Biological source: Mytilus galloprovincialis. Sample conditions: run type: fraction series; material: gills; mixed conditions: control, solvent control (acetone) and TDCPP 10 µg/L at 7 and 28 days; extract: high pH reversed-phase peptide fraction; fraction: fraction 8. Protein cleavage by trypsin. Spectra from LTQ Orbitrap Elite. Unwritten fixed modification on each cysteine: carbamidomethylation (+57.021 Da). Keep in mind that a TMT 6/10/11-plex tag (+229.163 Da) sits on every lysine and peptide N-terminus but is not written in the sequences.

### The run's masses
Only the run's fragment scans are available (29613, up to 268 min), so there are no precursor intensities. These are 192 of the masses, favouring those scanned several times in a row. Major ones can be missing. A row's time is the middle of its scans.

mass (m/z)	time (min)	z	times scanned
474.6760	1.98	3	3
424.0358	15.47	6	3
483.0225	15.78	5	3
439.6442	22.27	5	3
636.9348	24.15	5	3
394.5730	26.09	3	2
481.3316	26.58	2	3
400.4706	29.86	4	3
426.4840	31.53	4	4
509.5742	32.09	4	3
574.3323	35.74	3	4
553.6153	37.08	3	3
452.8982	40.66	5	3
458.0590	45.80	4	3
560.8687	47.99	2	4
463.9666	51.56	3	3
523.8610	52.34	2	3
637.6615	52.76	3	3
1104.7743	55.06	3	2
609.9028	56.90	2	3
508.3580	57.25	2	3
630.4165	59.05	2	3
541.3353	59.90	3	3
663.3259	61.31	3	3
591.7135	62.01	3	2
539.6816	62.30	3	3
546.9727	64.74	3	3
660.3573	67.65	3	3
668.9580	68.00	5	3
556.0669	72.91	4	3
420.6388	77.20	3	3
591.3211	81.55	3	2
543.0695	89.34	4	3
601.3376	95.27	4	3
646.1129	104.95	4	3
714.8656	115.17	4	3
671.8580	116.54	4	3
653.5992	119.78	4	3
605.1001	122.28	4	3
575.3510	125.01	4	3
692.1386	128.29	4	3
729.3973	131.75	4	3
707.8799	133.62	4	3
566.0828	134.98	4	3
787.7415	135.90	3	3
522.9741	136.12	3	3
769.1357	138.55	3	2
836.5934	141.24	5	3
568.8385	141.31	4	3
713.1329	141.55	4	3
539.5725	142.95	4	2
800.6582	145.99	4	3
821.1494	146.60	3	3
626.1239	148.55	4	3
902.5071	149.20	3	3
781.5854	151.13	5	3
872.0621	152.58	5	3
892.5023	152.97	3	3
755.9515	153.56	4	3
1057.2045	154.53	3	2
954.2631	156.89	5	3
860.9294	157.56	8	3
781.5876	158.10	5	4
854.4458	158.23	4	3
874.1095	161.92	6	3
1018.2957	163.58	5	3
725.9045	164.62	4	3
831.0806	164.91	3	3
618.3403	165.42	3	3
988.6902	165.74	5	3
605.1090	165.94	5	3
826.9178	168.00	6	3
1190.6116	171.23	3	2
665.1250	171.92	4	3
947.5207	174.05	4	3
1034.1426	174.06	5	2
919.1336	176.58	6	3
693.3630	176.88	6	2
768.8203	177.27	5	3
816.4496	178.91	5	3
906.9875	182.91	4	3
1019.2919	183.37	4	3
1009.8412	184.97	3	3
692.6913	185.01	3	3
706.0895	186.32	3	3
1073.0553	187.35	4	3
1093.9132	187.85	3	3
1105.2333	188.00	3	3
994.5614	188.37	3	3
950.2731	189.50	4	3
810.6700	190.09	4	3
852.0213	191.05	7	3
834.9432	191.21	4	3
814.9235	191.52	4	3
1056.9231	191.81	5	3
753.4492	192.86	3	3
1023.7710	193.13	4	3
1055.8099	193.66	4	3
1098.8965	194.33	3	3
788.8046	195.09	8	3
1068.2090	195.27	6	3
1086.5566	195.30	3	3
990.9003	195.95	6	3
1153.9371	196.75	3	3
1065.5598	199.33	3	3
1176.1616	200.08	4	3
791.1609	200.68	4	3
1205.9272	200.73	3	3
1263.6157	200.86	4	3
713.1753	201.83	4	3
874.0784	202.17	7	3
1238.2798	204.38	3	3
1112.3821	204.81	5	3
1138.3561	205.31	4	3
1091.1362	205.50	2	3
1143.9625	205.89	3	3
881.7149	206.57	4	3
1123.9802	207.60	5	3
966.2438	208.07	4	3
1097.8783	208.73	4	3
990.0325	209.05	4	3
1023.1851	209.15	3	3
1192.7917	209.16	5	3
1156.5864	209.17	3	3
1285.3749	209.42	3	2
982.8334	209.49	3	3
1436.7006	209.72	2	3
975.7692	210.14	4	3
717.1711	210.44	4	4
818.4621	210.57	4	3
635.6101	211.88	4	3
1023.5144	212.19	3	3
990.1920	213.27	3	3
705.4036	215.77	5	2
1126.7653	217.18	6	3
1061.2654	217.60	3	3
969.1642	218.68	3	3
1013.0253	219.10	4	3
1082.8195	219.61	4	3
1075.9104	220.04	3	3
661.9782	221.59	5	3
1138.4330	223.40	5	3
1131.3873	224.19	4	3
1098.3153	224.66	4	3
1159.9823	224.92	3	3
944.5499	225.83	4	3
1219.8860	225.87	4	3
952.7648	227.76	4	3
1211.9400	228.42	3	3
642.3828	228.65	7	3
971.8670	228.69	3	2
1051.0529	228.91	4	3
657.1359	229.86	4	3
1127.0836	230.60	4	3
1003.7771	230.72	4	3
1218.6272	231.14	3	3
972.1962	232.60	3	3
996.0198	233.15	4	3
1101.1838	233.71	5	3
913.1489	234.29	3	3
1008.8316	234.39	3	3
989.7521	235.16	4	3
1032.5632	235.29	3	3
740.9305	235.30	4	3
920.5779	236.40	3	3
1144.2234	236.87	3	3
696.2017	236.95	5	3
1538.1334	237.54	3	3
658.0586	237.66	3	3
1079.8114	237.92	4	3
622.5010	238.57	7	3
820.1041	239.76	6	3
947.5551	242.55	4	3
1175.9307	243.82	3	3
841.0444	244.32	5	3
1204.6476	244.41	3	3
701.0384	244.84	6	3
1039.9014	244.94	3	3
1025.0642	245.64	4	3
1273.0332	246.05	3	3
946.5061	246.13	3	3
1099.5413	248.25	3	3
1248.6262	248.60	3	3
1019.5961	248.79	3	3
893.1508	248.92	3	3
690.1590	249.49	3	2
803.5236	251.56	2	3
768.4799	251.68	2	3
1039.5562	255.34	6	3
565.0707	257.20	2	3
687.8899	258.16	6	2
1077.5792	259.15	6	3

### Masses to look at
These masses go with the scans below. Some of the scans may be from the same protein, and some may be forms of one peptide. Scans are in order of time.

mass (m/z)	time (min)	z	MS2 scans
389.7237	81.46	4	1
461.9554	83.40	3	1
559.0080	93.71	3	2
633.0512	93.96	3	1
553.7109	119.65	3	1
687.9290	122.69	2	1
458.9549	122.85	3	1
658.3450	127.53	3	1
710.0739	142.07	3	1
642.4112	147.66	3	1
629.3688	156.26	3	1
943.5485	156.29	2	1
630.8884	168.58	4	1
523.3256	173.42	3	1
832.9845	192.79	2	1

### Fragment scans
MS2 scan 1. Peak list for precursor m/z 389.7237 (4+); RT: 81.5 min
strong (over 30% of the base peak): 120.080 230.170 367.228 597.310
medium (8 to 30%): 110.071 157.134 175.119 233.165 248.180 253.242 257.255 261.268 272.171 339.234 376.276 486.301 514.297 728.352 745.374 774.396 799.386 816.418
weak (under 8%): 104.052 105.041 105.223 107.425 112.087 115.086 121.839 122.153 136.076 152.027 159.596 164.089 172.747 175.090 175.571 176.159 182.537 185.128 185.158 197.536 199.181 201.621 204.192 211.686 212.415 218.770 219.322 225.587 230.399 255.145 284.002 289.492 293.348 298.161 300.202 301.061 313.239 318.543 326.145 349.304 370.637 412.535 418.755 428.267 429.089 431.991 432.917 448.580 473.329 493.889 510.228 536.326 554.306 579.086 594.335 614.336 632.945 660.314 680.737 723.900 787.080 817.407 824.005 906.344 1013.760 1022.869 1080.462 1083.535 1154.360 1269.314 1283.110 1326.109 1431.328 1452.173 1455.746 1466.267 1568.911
Identified fragments: 104.052: Imm-M | 110.071: Imm-H | 112.087: Imm-R-NH3 | 120.080: Imm-F | 157.134: internal LA-CO | 175.119: y1 | 185.128: internal LA | 230.170: cleaved tag | 255.145: y2-NH3 | 272.171: y2 | 339.234: a1 | 367.228: b1 | 428.267: y3 | 486.301: a2 | 514.297: b2 | 597.310: y5-NH3 | 614.336: y5 | 728.352: y6-NH3 | 745.374: y6 | 799.386: y7-NH3 | 816.418: y7
Leading candidate: HFILAMGERPR
Probability correct: 99%
From: thioredoxin-disulfide reductase (NADPH) (MGAL_10B081828, A0A8B6BUY9)

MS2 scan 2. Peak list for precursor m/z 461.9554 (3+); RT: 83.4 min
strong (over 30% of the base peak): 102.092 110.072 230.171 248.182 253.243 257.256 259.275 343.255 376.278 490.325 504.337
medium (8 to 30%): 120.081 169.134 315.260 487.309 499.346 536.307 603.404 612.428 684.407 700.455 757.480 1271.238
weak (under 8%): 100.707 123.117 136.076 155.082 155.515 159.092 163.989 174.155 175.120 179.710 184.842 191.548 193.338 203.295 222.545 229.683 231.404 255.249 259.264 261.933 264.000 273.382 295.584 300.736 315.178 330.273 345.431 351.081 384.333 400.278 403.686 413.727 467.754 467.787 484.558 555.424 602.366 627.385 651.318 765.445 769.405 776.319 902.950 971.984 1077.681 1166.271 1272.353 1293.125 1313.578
Identified fragments: 110.072: Imm-H | 120.081: Imm-F | 230.171: cleaved tag | 315.260: a1 | 343.255: b1 | 376.278: y1 | 487.309: y2-NH3 | 490.325: b2 | 504.337: y2 | 603.404: y3 | 627.385: b3 | 684.407: b4 | 700.455: y4 | 757.480: y5
Leading candidate: IFHGPVQK
Probability correct: 99%
From: Blast:Caspase-8 (MGAL_10B094505, A0A8B6F139)

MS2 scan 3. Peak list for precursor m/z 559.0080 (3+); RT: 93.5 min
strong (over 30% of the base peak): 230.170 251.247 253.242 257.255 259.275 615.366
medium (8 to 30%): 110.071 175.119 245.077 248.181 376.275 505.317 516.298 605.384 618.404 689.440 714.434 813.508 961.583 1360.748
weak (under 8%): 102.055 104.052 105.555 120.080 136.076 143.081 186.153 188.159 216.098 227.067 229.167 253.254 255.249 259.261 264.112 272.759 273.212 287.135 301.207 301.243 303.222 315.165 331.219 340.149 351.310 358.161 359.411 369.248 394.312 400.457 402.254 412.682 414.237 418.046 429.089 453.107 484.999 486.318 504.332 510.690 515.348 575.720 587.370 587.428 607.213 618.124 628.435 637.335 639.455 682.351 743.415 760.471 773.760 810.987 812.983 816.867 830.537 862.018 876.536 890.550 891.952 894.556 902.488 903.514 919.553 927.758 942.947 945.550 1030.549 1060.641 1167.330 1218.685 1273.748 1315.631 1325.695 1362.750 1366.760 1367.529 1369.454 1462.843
Identified fragments: 104.052: Imm-M | 175.119: y1 | 230.170: cleaved tag | 273.212: a1 | 301.207: b1 | 402.254: b2 | 515.348: y2-NH3 | 516.298: b3 | 587.370: a4 | 615.366: b4 | 628.435: y3-NH3 | 714.434: b5 | 813.508: y5-NH3 | 830.537: y5 | 902.488: b7 | 961.583: y6 | 1030.549: b8 | 1060.641: y7 | 1273.748: y9
Leading candidate: ATNVVMGQLKR
Probability correct: 99%
From: Cilia- and flagella-associated protein 52 (MGAL_10B001366, A0A8B6F1U6)

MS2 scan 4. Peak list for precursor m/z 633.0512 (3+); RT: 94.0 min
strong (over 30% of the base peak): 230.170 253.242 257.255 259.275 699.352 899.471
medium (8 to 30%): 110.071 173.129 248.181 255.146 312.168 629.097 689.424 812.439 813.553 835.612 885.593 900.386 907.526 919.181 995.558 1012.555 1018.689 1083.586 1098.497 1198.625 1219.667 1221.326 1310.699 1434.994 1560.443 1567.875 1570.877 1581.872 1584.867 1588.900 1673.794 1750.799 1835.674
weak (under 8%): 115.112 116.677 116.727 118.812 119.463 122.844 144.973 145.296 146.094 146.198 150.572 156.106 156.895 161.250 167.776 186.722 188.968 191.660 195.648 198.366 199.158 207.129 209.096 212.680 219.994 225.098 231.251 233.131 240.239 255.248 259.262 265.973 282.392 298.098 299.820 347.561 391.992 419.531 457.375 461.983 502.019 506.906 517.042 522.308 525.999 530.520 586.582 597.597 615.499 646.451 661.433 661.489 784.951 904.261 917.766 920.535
Identified fragments: 230.170: cleaved tag | 255.146: y2-NH3 | 312.168: y3-NH3 | 699.352: y7 | 812.439: y8 | 885.593: b4 | 899.471: y9 | 1012.555: y10 | 1083.586: y11
Leading candidate: KLNAISLGQGQGPR
Probability correct: 90%
From: Dynein heavy chain, axonemal (MGAL_10B022464, A0A8B6CV28)

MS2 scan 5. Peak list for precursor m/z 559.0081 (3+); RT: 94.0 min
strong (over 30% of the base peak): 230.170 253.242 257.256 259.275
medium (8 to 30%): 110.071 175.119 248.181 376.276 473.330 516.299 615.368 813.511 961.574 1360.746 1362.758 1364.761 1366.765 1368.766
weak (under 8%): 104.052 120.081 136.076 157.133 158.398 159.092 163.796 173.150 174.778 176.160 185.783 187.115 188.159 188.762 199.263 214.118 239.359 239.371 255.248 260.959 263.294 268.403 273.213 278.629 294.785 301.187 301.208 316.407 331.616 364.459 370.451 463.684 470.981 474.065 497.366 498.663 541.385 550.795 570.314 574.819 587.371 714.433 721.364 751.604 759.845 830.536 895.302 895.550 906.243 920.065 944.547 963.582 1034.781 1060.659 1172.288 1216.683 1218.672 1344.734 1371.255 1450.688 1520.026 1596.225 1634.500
The same precursor as scan 3. The peaks in common include that scan's b1, b3, b4, b5, y1, y5, y6 and y7.
Identified fragments: 104.052: Imm-M | 175.119: y1 | 230.170: cleaved tag | 273.213: a1 | 301.208: b1 | 516.299: b3 | 587.371: a4 | 615.368: b4 | 714.433: b5 | 813.511: y5-NH3 | 830.536: y5 | 944.547: y6-NH3 | 961.574: y6 | 1060.659: y7
Leading candidate: ATNVVMGQLKR
Probability correct: 90%
From: Cilia- and flagella-associated protein 52 (MGAL_10B001366, A0A8B6F1U6)

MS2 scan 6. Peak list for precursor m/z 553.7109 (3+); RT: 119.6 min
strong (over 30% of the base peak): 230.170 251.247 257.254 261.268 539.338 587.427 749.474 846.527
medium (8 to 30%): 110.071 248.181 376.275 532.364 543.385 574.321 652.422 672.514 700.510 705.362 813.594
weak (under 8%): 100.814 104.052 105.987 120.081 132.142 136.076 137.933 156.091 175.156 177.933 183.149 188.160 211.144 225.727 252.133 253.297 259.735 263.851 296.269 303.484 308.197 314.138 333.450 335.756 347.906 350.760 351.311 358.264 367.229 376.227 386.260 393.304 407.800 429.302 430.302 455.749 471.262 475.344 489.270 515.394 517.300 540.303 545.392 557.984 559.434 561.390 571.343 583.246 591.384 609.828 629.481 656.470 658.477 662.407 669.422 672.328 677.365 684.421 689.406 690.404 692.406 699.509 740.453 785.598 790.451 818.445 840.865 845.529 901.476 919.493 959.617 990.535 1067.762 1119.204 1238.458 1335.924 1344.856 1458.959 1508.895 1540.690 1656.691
Identified fragments: 136.076: Imm-Y | 183.149: internal IP-CO | 211.144: internal IP | 230.170: cleaved tag | 308.197: internal IPP | 350.760: b2++ | 358.264: y1-H2O | 376.275: y1 | 471.262: internal PPLY | 539.338: y2 | 559.434: a1 | 587.427: b1 | 652.422: y3 | 672.514: a2 | 700.510: b2 | 749.474: y4 | 785.598: a3 | 813.594: b3 | 846.527: y5 | 959.617: y6
Leading candidate: KIIPPLYK
Probability correct: 99%
From: Formimidoyltransferase-cyclodeaminase (MGAL_10B006279, A0A8B6BG81)

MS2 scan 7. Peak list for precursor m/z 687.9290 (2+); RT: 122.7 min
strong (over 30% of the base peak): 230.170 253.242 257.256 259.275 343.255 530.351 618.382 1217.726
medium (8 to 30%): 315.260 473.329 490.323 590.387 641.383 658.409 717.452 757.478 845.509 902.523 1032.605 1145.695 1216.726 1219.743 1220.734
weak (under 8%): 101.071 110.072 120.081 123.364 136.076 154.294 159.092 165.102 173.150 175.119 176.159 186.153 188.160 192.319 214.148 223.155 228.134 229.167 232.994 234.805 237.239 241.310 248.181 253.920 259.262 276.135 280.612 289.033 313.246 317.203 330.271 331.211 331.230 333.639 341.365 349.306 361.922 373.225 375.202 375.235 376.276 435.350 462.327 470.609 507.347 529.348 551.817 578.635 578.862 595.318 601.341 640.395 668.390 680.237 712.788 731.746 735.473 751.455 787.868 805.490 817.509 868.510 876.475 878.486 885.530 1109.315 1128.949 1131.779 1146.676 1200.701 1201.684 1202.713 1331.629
Identified fragments: 101.071: Imm-Q | 120.081: Imm-F | 230.170: cleaved tag | 315.260: a1 | 343.255: b1 | 375.202: internal FQV | 376.276: y1 | 462.327: a2 | 473.329: y2 | 490.323: b2 | 530.351: y3 | 590.387: a3 | 618.382: b3 | 640.395: y4-H2O | 641.383: y4-NH3 | 658.409: y4 | 717.452: b4 | 757.478: y5 | 817.509: a5 | 845.509: b5 | 868.510: y6-NH3 | 885.530: y6 | 902.523: b6 | 1032.605: y7
Leading candidate: LFQVQGPK
Probability correct: 99%
From: Cilia- and flagella-associated protein 52 (MGAL_10B001366, A0A8B6F1U6)

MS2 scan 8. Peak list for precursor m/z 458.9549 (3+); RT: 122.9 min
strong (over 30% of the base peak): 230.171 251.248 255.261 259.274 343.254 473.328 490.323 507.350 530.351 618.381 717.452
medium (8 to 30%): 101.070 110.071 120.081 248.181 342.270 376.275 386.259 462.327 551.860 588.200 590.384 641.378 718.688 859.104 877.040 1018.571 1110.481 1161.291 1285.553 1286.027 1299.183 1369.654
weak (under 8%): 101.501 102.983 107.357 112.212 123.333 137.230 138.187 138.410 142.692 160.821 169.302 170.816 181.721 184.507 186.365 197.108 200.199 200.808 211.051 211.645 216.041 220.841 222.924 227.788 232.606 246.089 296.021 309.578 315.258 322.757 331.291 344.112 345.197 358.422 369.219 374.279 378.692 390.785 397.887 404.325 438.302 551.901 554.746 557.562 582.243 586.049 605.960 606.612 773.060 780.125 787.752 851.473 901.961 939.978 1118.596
Same neutral mass as scan 7, in a different charge state and at about the same time. Shared peaks include scan 7's b1, b2, b3, b4, y1, y2 and y3.
Identified fragments: 101.070: Imm-Q | 120.081: Imm-F | 230.171: cleaved tag | 315.258: a1 | 343.254: b1 | 376.275: y1 | 462.327: a2 | 473.328: y2 | 490.323: b2 | 530.351: y3 | 590.384: a3 | 618.381: b3 | 641.378: y4-NH3 | 717.452: b4
Leading candidate: LFQVQGPK
Probability correct: 99%
From: Cilia- and flagella-associated protein 52 (MGAL_10B001366, A0A8B6F1U6)

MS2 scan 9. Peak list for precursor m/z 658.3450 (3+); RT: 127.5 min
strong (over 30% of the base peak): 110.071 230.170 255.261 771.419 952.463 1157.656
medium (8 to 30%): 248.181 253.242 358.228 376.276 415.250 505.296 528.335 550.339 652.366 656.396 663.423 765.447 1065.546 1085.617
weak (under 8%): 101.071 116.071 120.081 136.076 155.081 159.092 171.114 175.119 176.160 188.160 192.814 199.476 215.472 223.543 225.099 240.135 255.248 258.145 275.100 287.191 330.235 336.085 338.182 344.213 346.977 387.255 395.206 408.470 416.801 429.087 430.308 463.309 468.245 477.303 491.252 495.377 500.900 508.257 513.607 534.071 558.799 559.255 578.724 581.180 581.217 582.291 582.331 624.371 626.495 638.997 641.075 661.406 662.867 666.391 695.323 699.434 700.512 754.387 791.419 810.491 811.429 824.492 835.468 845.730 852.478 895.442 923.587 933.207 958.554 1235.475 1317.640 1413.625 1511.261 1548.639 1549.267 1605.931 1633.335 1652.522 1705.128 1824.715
Identified fragments: 101.071: Imm-Q | 110.071: Imm-H | 136.076: Imm-Y | 159.092: Imm-W | 175.119: y1 | 230.170: cleaved tag | 240.135: internal IGS-H2O | 258.145: internal IGS | 338.182: y2 | 344.213: b1 | 387.255: a2 | 395.206: y3 | 415.250: b2 | 528.335: b3 | 656.396: b4 | 695.323: y5 | 754.387: b5-NH3 | 771.419: b5 | 895.442: y7 | 952.463: y8 | 1065.546: y9 | 1317.640: y11
Leading candidate: NAIQDHIGSLNWGYR
Probability correct: 99%
From: thioredoxin-disulfide reductase (NADPH) (MGAL_10B081828, A0A8B6BUY9)

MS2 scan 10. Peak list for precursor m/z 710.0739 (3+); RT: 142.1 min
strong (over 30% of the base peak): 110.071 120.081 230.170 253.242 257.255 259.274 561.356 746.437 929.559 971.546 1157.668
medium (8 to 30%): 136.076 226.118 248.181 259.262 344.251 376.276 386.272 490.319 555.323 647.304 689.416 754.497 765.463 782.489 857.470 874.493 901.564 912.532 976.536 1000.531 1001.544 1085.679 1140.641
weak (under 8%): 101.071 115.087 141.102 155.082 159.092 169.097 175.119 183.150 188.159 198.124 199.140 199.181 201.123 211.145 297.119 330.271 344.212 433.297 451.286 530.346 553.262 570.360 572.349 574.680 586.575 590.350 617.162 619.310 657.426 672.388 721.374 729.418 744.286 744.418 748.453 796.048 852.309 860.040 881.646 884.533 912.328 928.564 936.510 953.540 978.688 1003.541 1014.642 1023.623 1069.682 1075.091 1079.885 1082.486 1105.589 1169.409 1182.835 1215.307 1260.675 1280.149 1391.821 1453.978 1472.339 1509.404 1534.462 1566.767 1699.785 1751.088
Identified fragments: 101.071: Imm-Q | 120.081: Imm-F | 159.092: Imm-W | 230.170: cleaved tag | 376.276: y1 | 386.272: b1 | 490.319: y2 | 555.323: b2-NH3 | 561.356: y3 | 572.349: b2 | 672.388: y4-NH3 | 689.416: y4 | 746.437: y5 | 754.497: a4 | 765.463: b4-NH3 | 782.489: b4 | 857.470: y6-NH3 | 874.493: y6 | 901.564: a5 | 912.532: b5-NH3 | 929.559: b5 | 971.546: y7 | 1140.641: b7-NH3 | 1157.668: b7
Leading candidate: RWPLFIDPQGQANK
Probability correct: 99%
From: Dynein heavy chain, axonemal (MGAL_10B022464, A0A8B6CV28)

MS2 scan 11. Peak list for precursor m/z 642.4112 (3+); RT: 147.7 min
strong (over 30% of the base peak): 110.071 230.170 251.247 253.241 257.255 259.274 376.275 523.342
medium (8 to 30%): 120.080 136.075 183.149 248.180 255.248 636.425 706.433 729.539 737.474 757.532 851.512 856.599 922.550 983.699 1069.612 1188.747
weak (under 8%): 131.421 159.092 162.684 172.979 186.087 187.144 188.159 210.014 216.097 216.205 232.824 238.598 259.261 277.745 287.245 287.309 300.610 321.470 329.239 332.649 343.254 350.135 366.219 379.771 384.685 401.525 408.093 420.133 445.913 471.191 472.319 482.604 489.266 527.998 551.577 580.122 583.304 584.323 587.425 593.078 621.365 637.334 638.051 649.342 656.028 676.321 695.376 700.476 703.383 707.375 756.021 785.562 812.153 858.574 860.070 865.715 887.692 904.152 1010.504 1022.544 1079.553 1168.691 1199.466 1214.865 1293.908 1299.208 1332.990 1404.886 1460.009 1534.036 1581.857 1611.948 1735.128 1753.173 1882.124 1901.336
Identified fragments: 120.080: Imm-F | 230.170: cleaved tag | 376.275: y1 | 523.342: y2 | 587.425: b1 | 636.425: y3 | 729.539: a3 | 737.474: y4 | 757.532: b3 | 851.512: y5 | 856.599: b4 | 922.550: y6 | 1069.612: y7 | 1168.691: y8 | 1188.747: b7
Leading candidate: KGIVFANTLFK
Probability correct: 99%
From: Cilia- and flagella-associated protein 52 (MGAL_10B001366, A0A8B6F1U6)

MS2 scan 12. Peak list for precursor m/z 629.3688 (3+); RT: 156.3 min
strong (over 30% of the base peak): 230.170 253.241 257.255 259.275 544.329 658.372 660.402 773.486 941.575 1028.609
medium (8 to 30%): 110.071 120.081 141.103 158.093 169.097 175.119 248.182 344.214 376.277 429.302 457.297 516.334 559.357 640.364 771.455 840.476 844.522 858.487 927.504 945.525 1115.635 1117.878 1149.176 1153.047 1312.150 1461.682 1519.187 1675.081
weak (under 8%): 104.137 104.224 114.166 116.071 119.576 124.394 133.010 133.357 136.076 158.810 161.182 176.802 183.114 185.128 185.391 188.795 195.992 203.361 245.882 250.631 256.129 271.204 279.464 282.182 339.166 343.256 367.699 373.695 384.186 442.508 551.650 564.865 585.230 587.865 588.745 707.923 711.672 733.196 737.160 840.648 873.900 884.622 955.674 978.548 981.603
Identified fragments: 141.103: internal PA-CO | 158.093: y1-NH3 | 169.097: internal PA | 175.119: y1 | 185.128: internal AI | 230.170: cleaved tag | 256.129: internal SPA | 282.182: internal PAI | 344.214: b1 | 429.302: a2 | 457.297: b2 | 516.334: a3 | 544.329: b3 | 559.357: y5 | 640.364: b4-H2O | 658.372: b4 | 660.402: y6 | 771.455: b5 | 773.486: y7 | 840.476: b6-H2O | 844.522: y8 | 858.487: b6 | 927.504: b7-H2O | 941.575: y9 | 945.525: b7 | 1028.609: y10 | 1115.635: y11
Leading candidate: NLSNLSSPAITSIALR
Probability correct: 99%
From: Cilia- and flagella-associated protein 52 (MGAL_10B001366, A0A8B6F1U6)

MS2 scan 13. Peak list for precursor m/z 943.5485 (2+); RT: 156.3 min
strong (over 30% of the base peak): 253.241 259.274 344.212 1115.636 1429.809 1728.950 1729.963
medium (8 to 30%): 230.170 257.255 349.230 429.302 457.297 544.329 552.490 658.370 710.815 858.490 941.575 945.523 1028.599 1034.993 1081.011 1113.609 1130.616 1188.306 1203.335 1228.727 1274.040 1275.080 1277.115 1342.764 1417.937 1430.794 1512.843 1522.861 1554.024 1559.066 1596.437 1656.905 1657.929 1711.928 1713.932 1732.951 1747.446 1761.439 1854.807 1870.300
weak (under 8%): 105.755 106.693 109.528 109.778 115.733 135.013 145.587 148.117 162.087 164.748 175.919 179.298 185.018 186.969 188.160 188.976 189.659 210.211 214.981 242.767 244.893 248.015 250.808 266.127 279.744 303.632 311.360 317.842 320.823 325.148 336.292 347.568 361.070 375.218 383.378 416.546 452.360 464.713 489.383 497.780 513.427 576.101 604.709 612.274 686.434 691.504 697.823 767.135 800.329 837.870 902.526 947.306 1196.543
Same neutral mass as scan 12, in a different charge state and at about the same time. Recurring here: scan 12's b2, b3, b4, b6, b7, y9, y10 and y11.
Identified fragments: 230.170: cleaved tag | 344.212: b1 | 429.302: a2 | 457.297: b2 | 544.329: b3 | 658.370: b4 | 858.490: b6 | 941.575: y9 | 945.523: b7 | 1028.599: y10 | 1113.609: b9 | 1115.636: y11 | 1228.727: y12 | 1342.764: y13 | 1429.809: y14
Leading candidate: NLSNLSSPAITSIALR
Probability correct: 99%
From: Cilia- and flagella-associated protein 52 (MGAL_10B001366, A0A8B6F1U6)

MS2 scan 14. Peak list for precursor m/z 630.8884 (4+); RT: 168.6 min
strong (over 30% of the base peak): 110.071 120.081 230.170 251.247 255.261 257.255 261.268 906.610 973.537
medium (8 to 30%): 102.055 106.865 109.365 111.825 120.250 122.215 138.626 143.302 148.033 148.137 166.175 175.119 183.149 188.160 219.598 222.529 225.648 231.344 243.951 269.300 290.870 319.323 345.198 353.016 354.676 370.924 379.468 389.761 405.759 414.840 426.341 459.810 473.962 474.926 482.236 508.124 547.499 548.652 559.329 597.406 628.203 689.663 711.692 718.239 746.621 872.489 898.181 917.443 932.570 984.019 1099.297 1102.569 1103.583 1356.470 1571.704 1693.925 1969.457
Identified fragments: 102.055: Imm-E | 110.071: Imm-H | 120.081: Imm-F | 175.119: y1 | 230.170: cleaved tag | 345.198: b1 | 559.329: b3 | 597.406: y5 | 872.489: b6 | 906.610: y8 | 973.537: b7
Leading candidate: DLTLAETFHKPIVPVLLR
Probability correct: 90%
From: Uncharacterized protein (MGAL_10B002611, A0A8B6BGM5)

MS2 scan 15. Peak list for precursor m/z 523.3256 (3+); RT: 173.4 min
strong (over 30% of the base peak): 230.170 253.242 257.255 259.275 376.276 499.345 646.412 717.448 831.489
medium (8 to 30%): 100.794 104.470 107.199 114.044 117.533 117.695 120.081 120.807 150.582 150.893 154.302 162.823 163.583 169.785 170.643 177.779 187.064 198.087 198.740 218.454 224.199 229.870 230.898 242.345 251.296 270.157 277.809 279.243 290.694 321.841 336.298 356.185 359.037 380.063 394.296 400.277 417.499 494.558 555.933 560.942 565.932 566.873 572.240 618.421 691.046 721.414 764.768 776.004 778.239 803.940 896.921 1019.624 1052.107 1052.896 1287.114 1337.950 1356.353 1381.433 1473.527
Relative to scan 11, this peptide measures about 357.26 Da lighter. The peaks in common include that scan's y1. Moved by the same mass: scan 11's b3 to 400.277 (b2 here), b4 to 499.345 (b3 here), b7 to 831.489 (b6 here).
Identified fragments: 120.081: Imm-F | 230.170: cleaved tag | 376.276: y1 | 400.277: b2 | 499.345: b3 | 618.421: y3-H2O | 646.412: b4 | 717.448: b5 | 831.489: b6
Leading candidate: GIVFANTLFK
Probability correct: 98%
From: Cilia- and flagella-associated protein 52 (MGAL_10B001366, A0A8B6F1U6)

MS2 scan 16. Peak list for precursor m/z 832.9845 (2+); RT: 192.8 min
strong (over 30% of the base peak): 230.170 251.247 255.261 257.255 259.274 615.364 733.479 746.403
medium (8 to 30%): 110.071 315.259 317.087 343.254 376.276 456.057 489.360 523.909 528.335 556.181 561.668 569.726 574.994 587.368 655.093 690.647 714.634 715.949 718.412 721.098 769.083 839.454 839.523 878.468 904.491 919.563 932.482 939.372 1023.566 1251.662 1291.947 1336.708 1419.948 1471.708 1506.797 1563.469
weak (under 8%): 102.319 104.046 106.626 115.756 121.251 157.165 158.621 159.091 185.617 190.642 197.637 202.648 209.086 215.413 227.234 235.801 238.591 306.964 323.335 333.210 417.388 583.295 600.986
Identified fragments: 159.091: Imm-W | 230.170: cleaved tag | 315.259: a1 | 343.254: b1 | 376.276: y1 | 489.360: y2 | 528.335: b3 | 587.368: a4 | 615.364: b4 | 718.412: a5 | 733.479: y4 | 746.403: b5 | 904.491: a6 | 919.563: y5 | 932.482: b6 | 1251.662: y8
Leading candidate: LANSMWPFLK
Probability correct: 99%
From: Formimidoyltransferase-cyclodeaminase (MGAL_10B006279, A0A8B6BG81)

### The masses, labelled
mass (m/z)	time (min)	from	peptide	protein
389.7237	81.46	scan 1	HFILAMGERPR	thioredoxin-disulfide reductase (NADPH) (A0A8B6BUY9)
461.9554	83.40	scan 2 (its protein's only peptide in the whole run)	IFHGPVQK	Blast:Caspase-8 (A0A8B6F139) (rests on one peptide)
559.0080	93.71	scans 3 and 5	ATNVVMGQLKR	Cilia- and flagella-associated protein 52 (A0A8B6F1U6)
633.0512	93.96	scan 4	KLNAISLGQGQGPR	Dynein heavy chain, axonemal (A0A8B6CV28)
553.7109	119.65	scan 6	KIIPPLYK	Formimidoyltransferase-cyclodeaminase (A0A8B6BG81)
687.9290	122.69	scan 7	LFQVQGPK	Cilia- and flagella-associated protein 52 (A0A8B6F1U6)
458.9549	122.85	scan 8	LFQVQGPK	Cilia- and flagella-associated protein 52 (A0A8B6F1U6)
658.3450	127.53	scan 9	NAIQDHIGSLNWGYR	thioredoxin-disulfide reductase (NADPH) (A0A8B6BUY9)
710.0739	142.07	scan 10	RWPLFIDPQGQANK	Dynein heavy chain, axonemal (A0A8B6CV28)
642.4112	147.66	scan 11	KGIVFANTLFK	Cilia- and flagella-associated protein 52 (A0A8B6F1U6)
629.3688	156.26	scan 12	NLSNLSSPAITSIALR	Cilia- and flagella-associated protein 52 (A0A8B6F1U6)
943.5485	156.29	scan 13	NLSNLSSPAITSIALR	Cilia- and flagella-associated protein 52 (A0A8B6F1U6)
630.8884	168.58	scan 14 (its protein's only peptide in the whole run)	DLTLAETFHKPIVPVLLR	Uncharacterized protein (A0A8B6BGM5) (rests on one peptide)
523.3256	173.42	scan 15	GIVFANTLFK	Cilia- and flagella-associated protein 52 (A0A8B6F1U6)
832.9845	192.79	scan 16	LANSMWPFLK	Formimidoyltransferase-cyclodeaminase (A0A8B6BG81)

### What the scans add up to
- Scans 1 and 9: 2 peptides of thioredoxin-disulfide reductase (NADPH) (MGAL_10B081828, A0A8B6BUY9). These scans cover residues 203-217 and 256-266 of its 598 residues.
- Scans 3, 5, 7, 8, 11, 12, 13 and 15: 5 peptides of Cilia- and flagella-associated protein 52 (MGAL_10B001366, A0A8B6F1U6). These scans cover residues 194-204, 238-245, 299-314 and 551-561 of its 677 residues.
- Scans 4 and 10: 2 peptides of Dynein heavy chain, axonemal (MGAL_10B022464, A0A8B6CV28). These scans cover residues 374-387 and 845-858 of its 1343 residues.
- Scans 6 and 16: 2 peptides of Formimidoyltransferase-cyclodeaminase (MGAL_10B006279, A0A8B6BG81). These scans cover residues 432-439 and 496-505 of its 580 residues.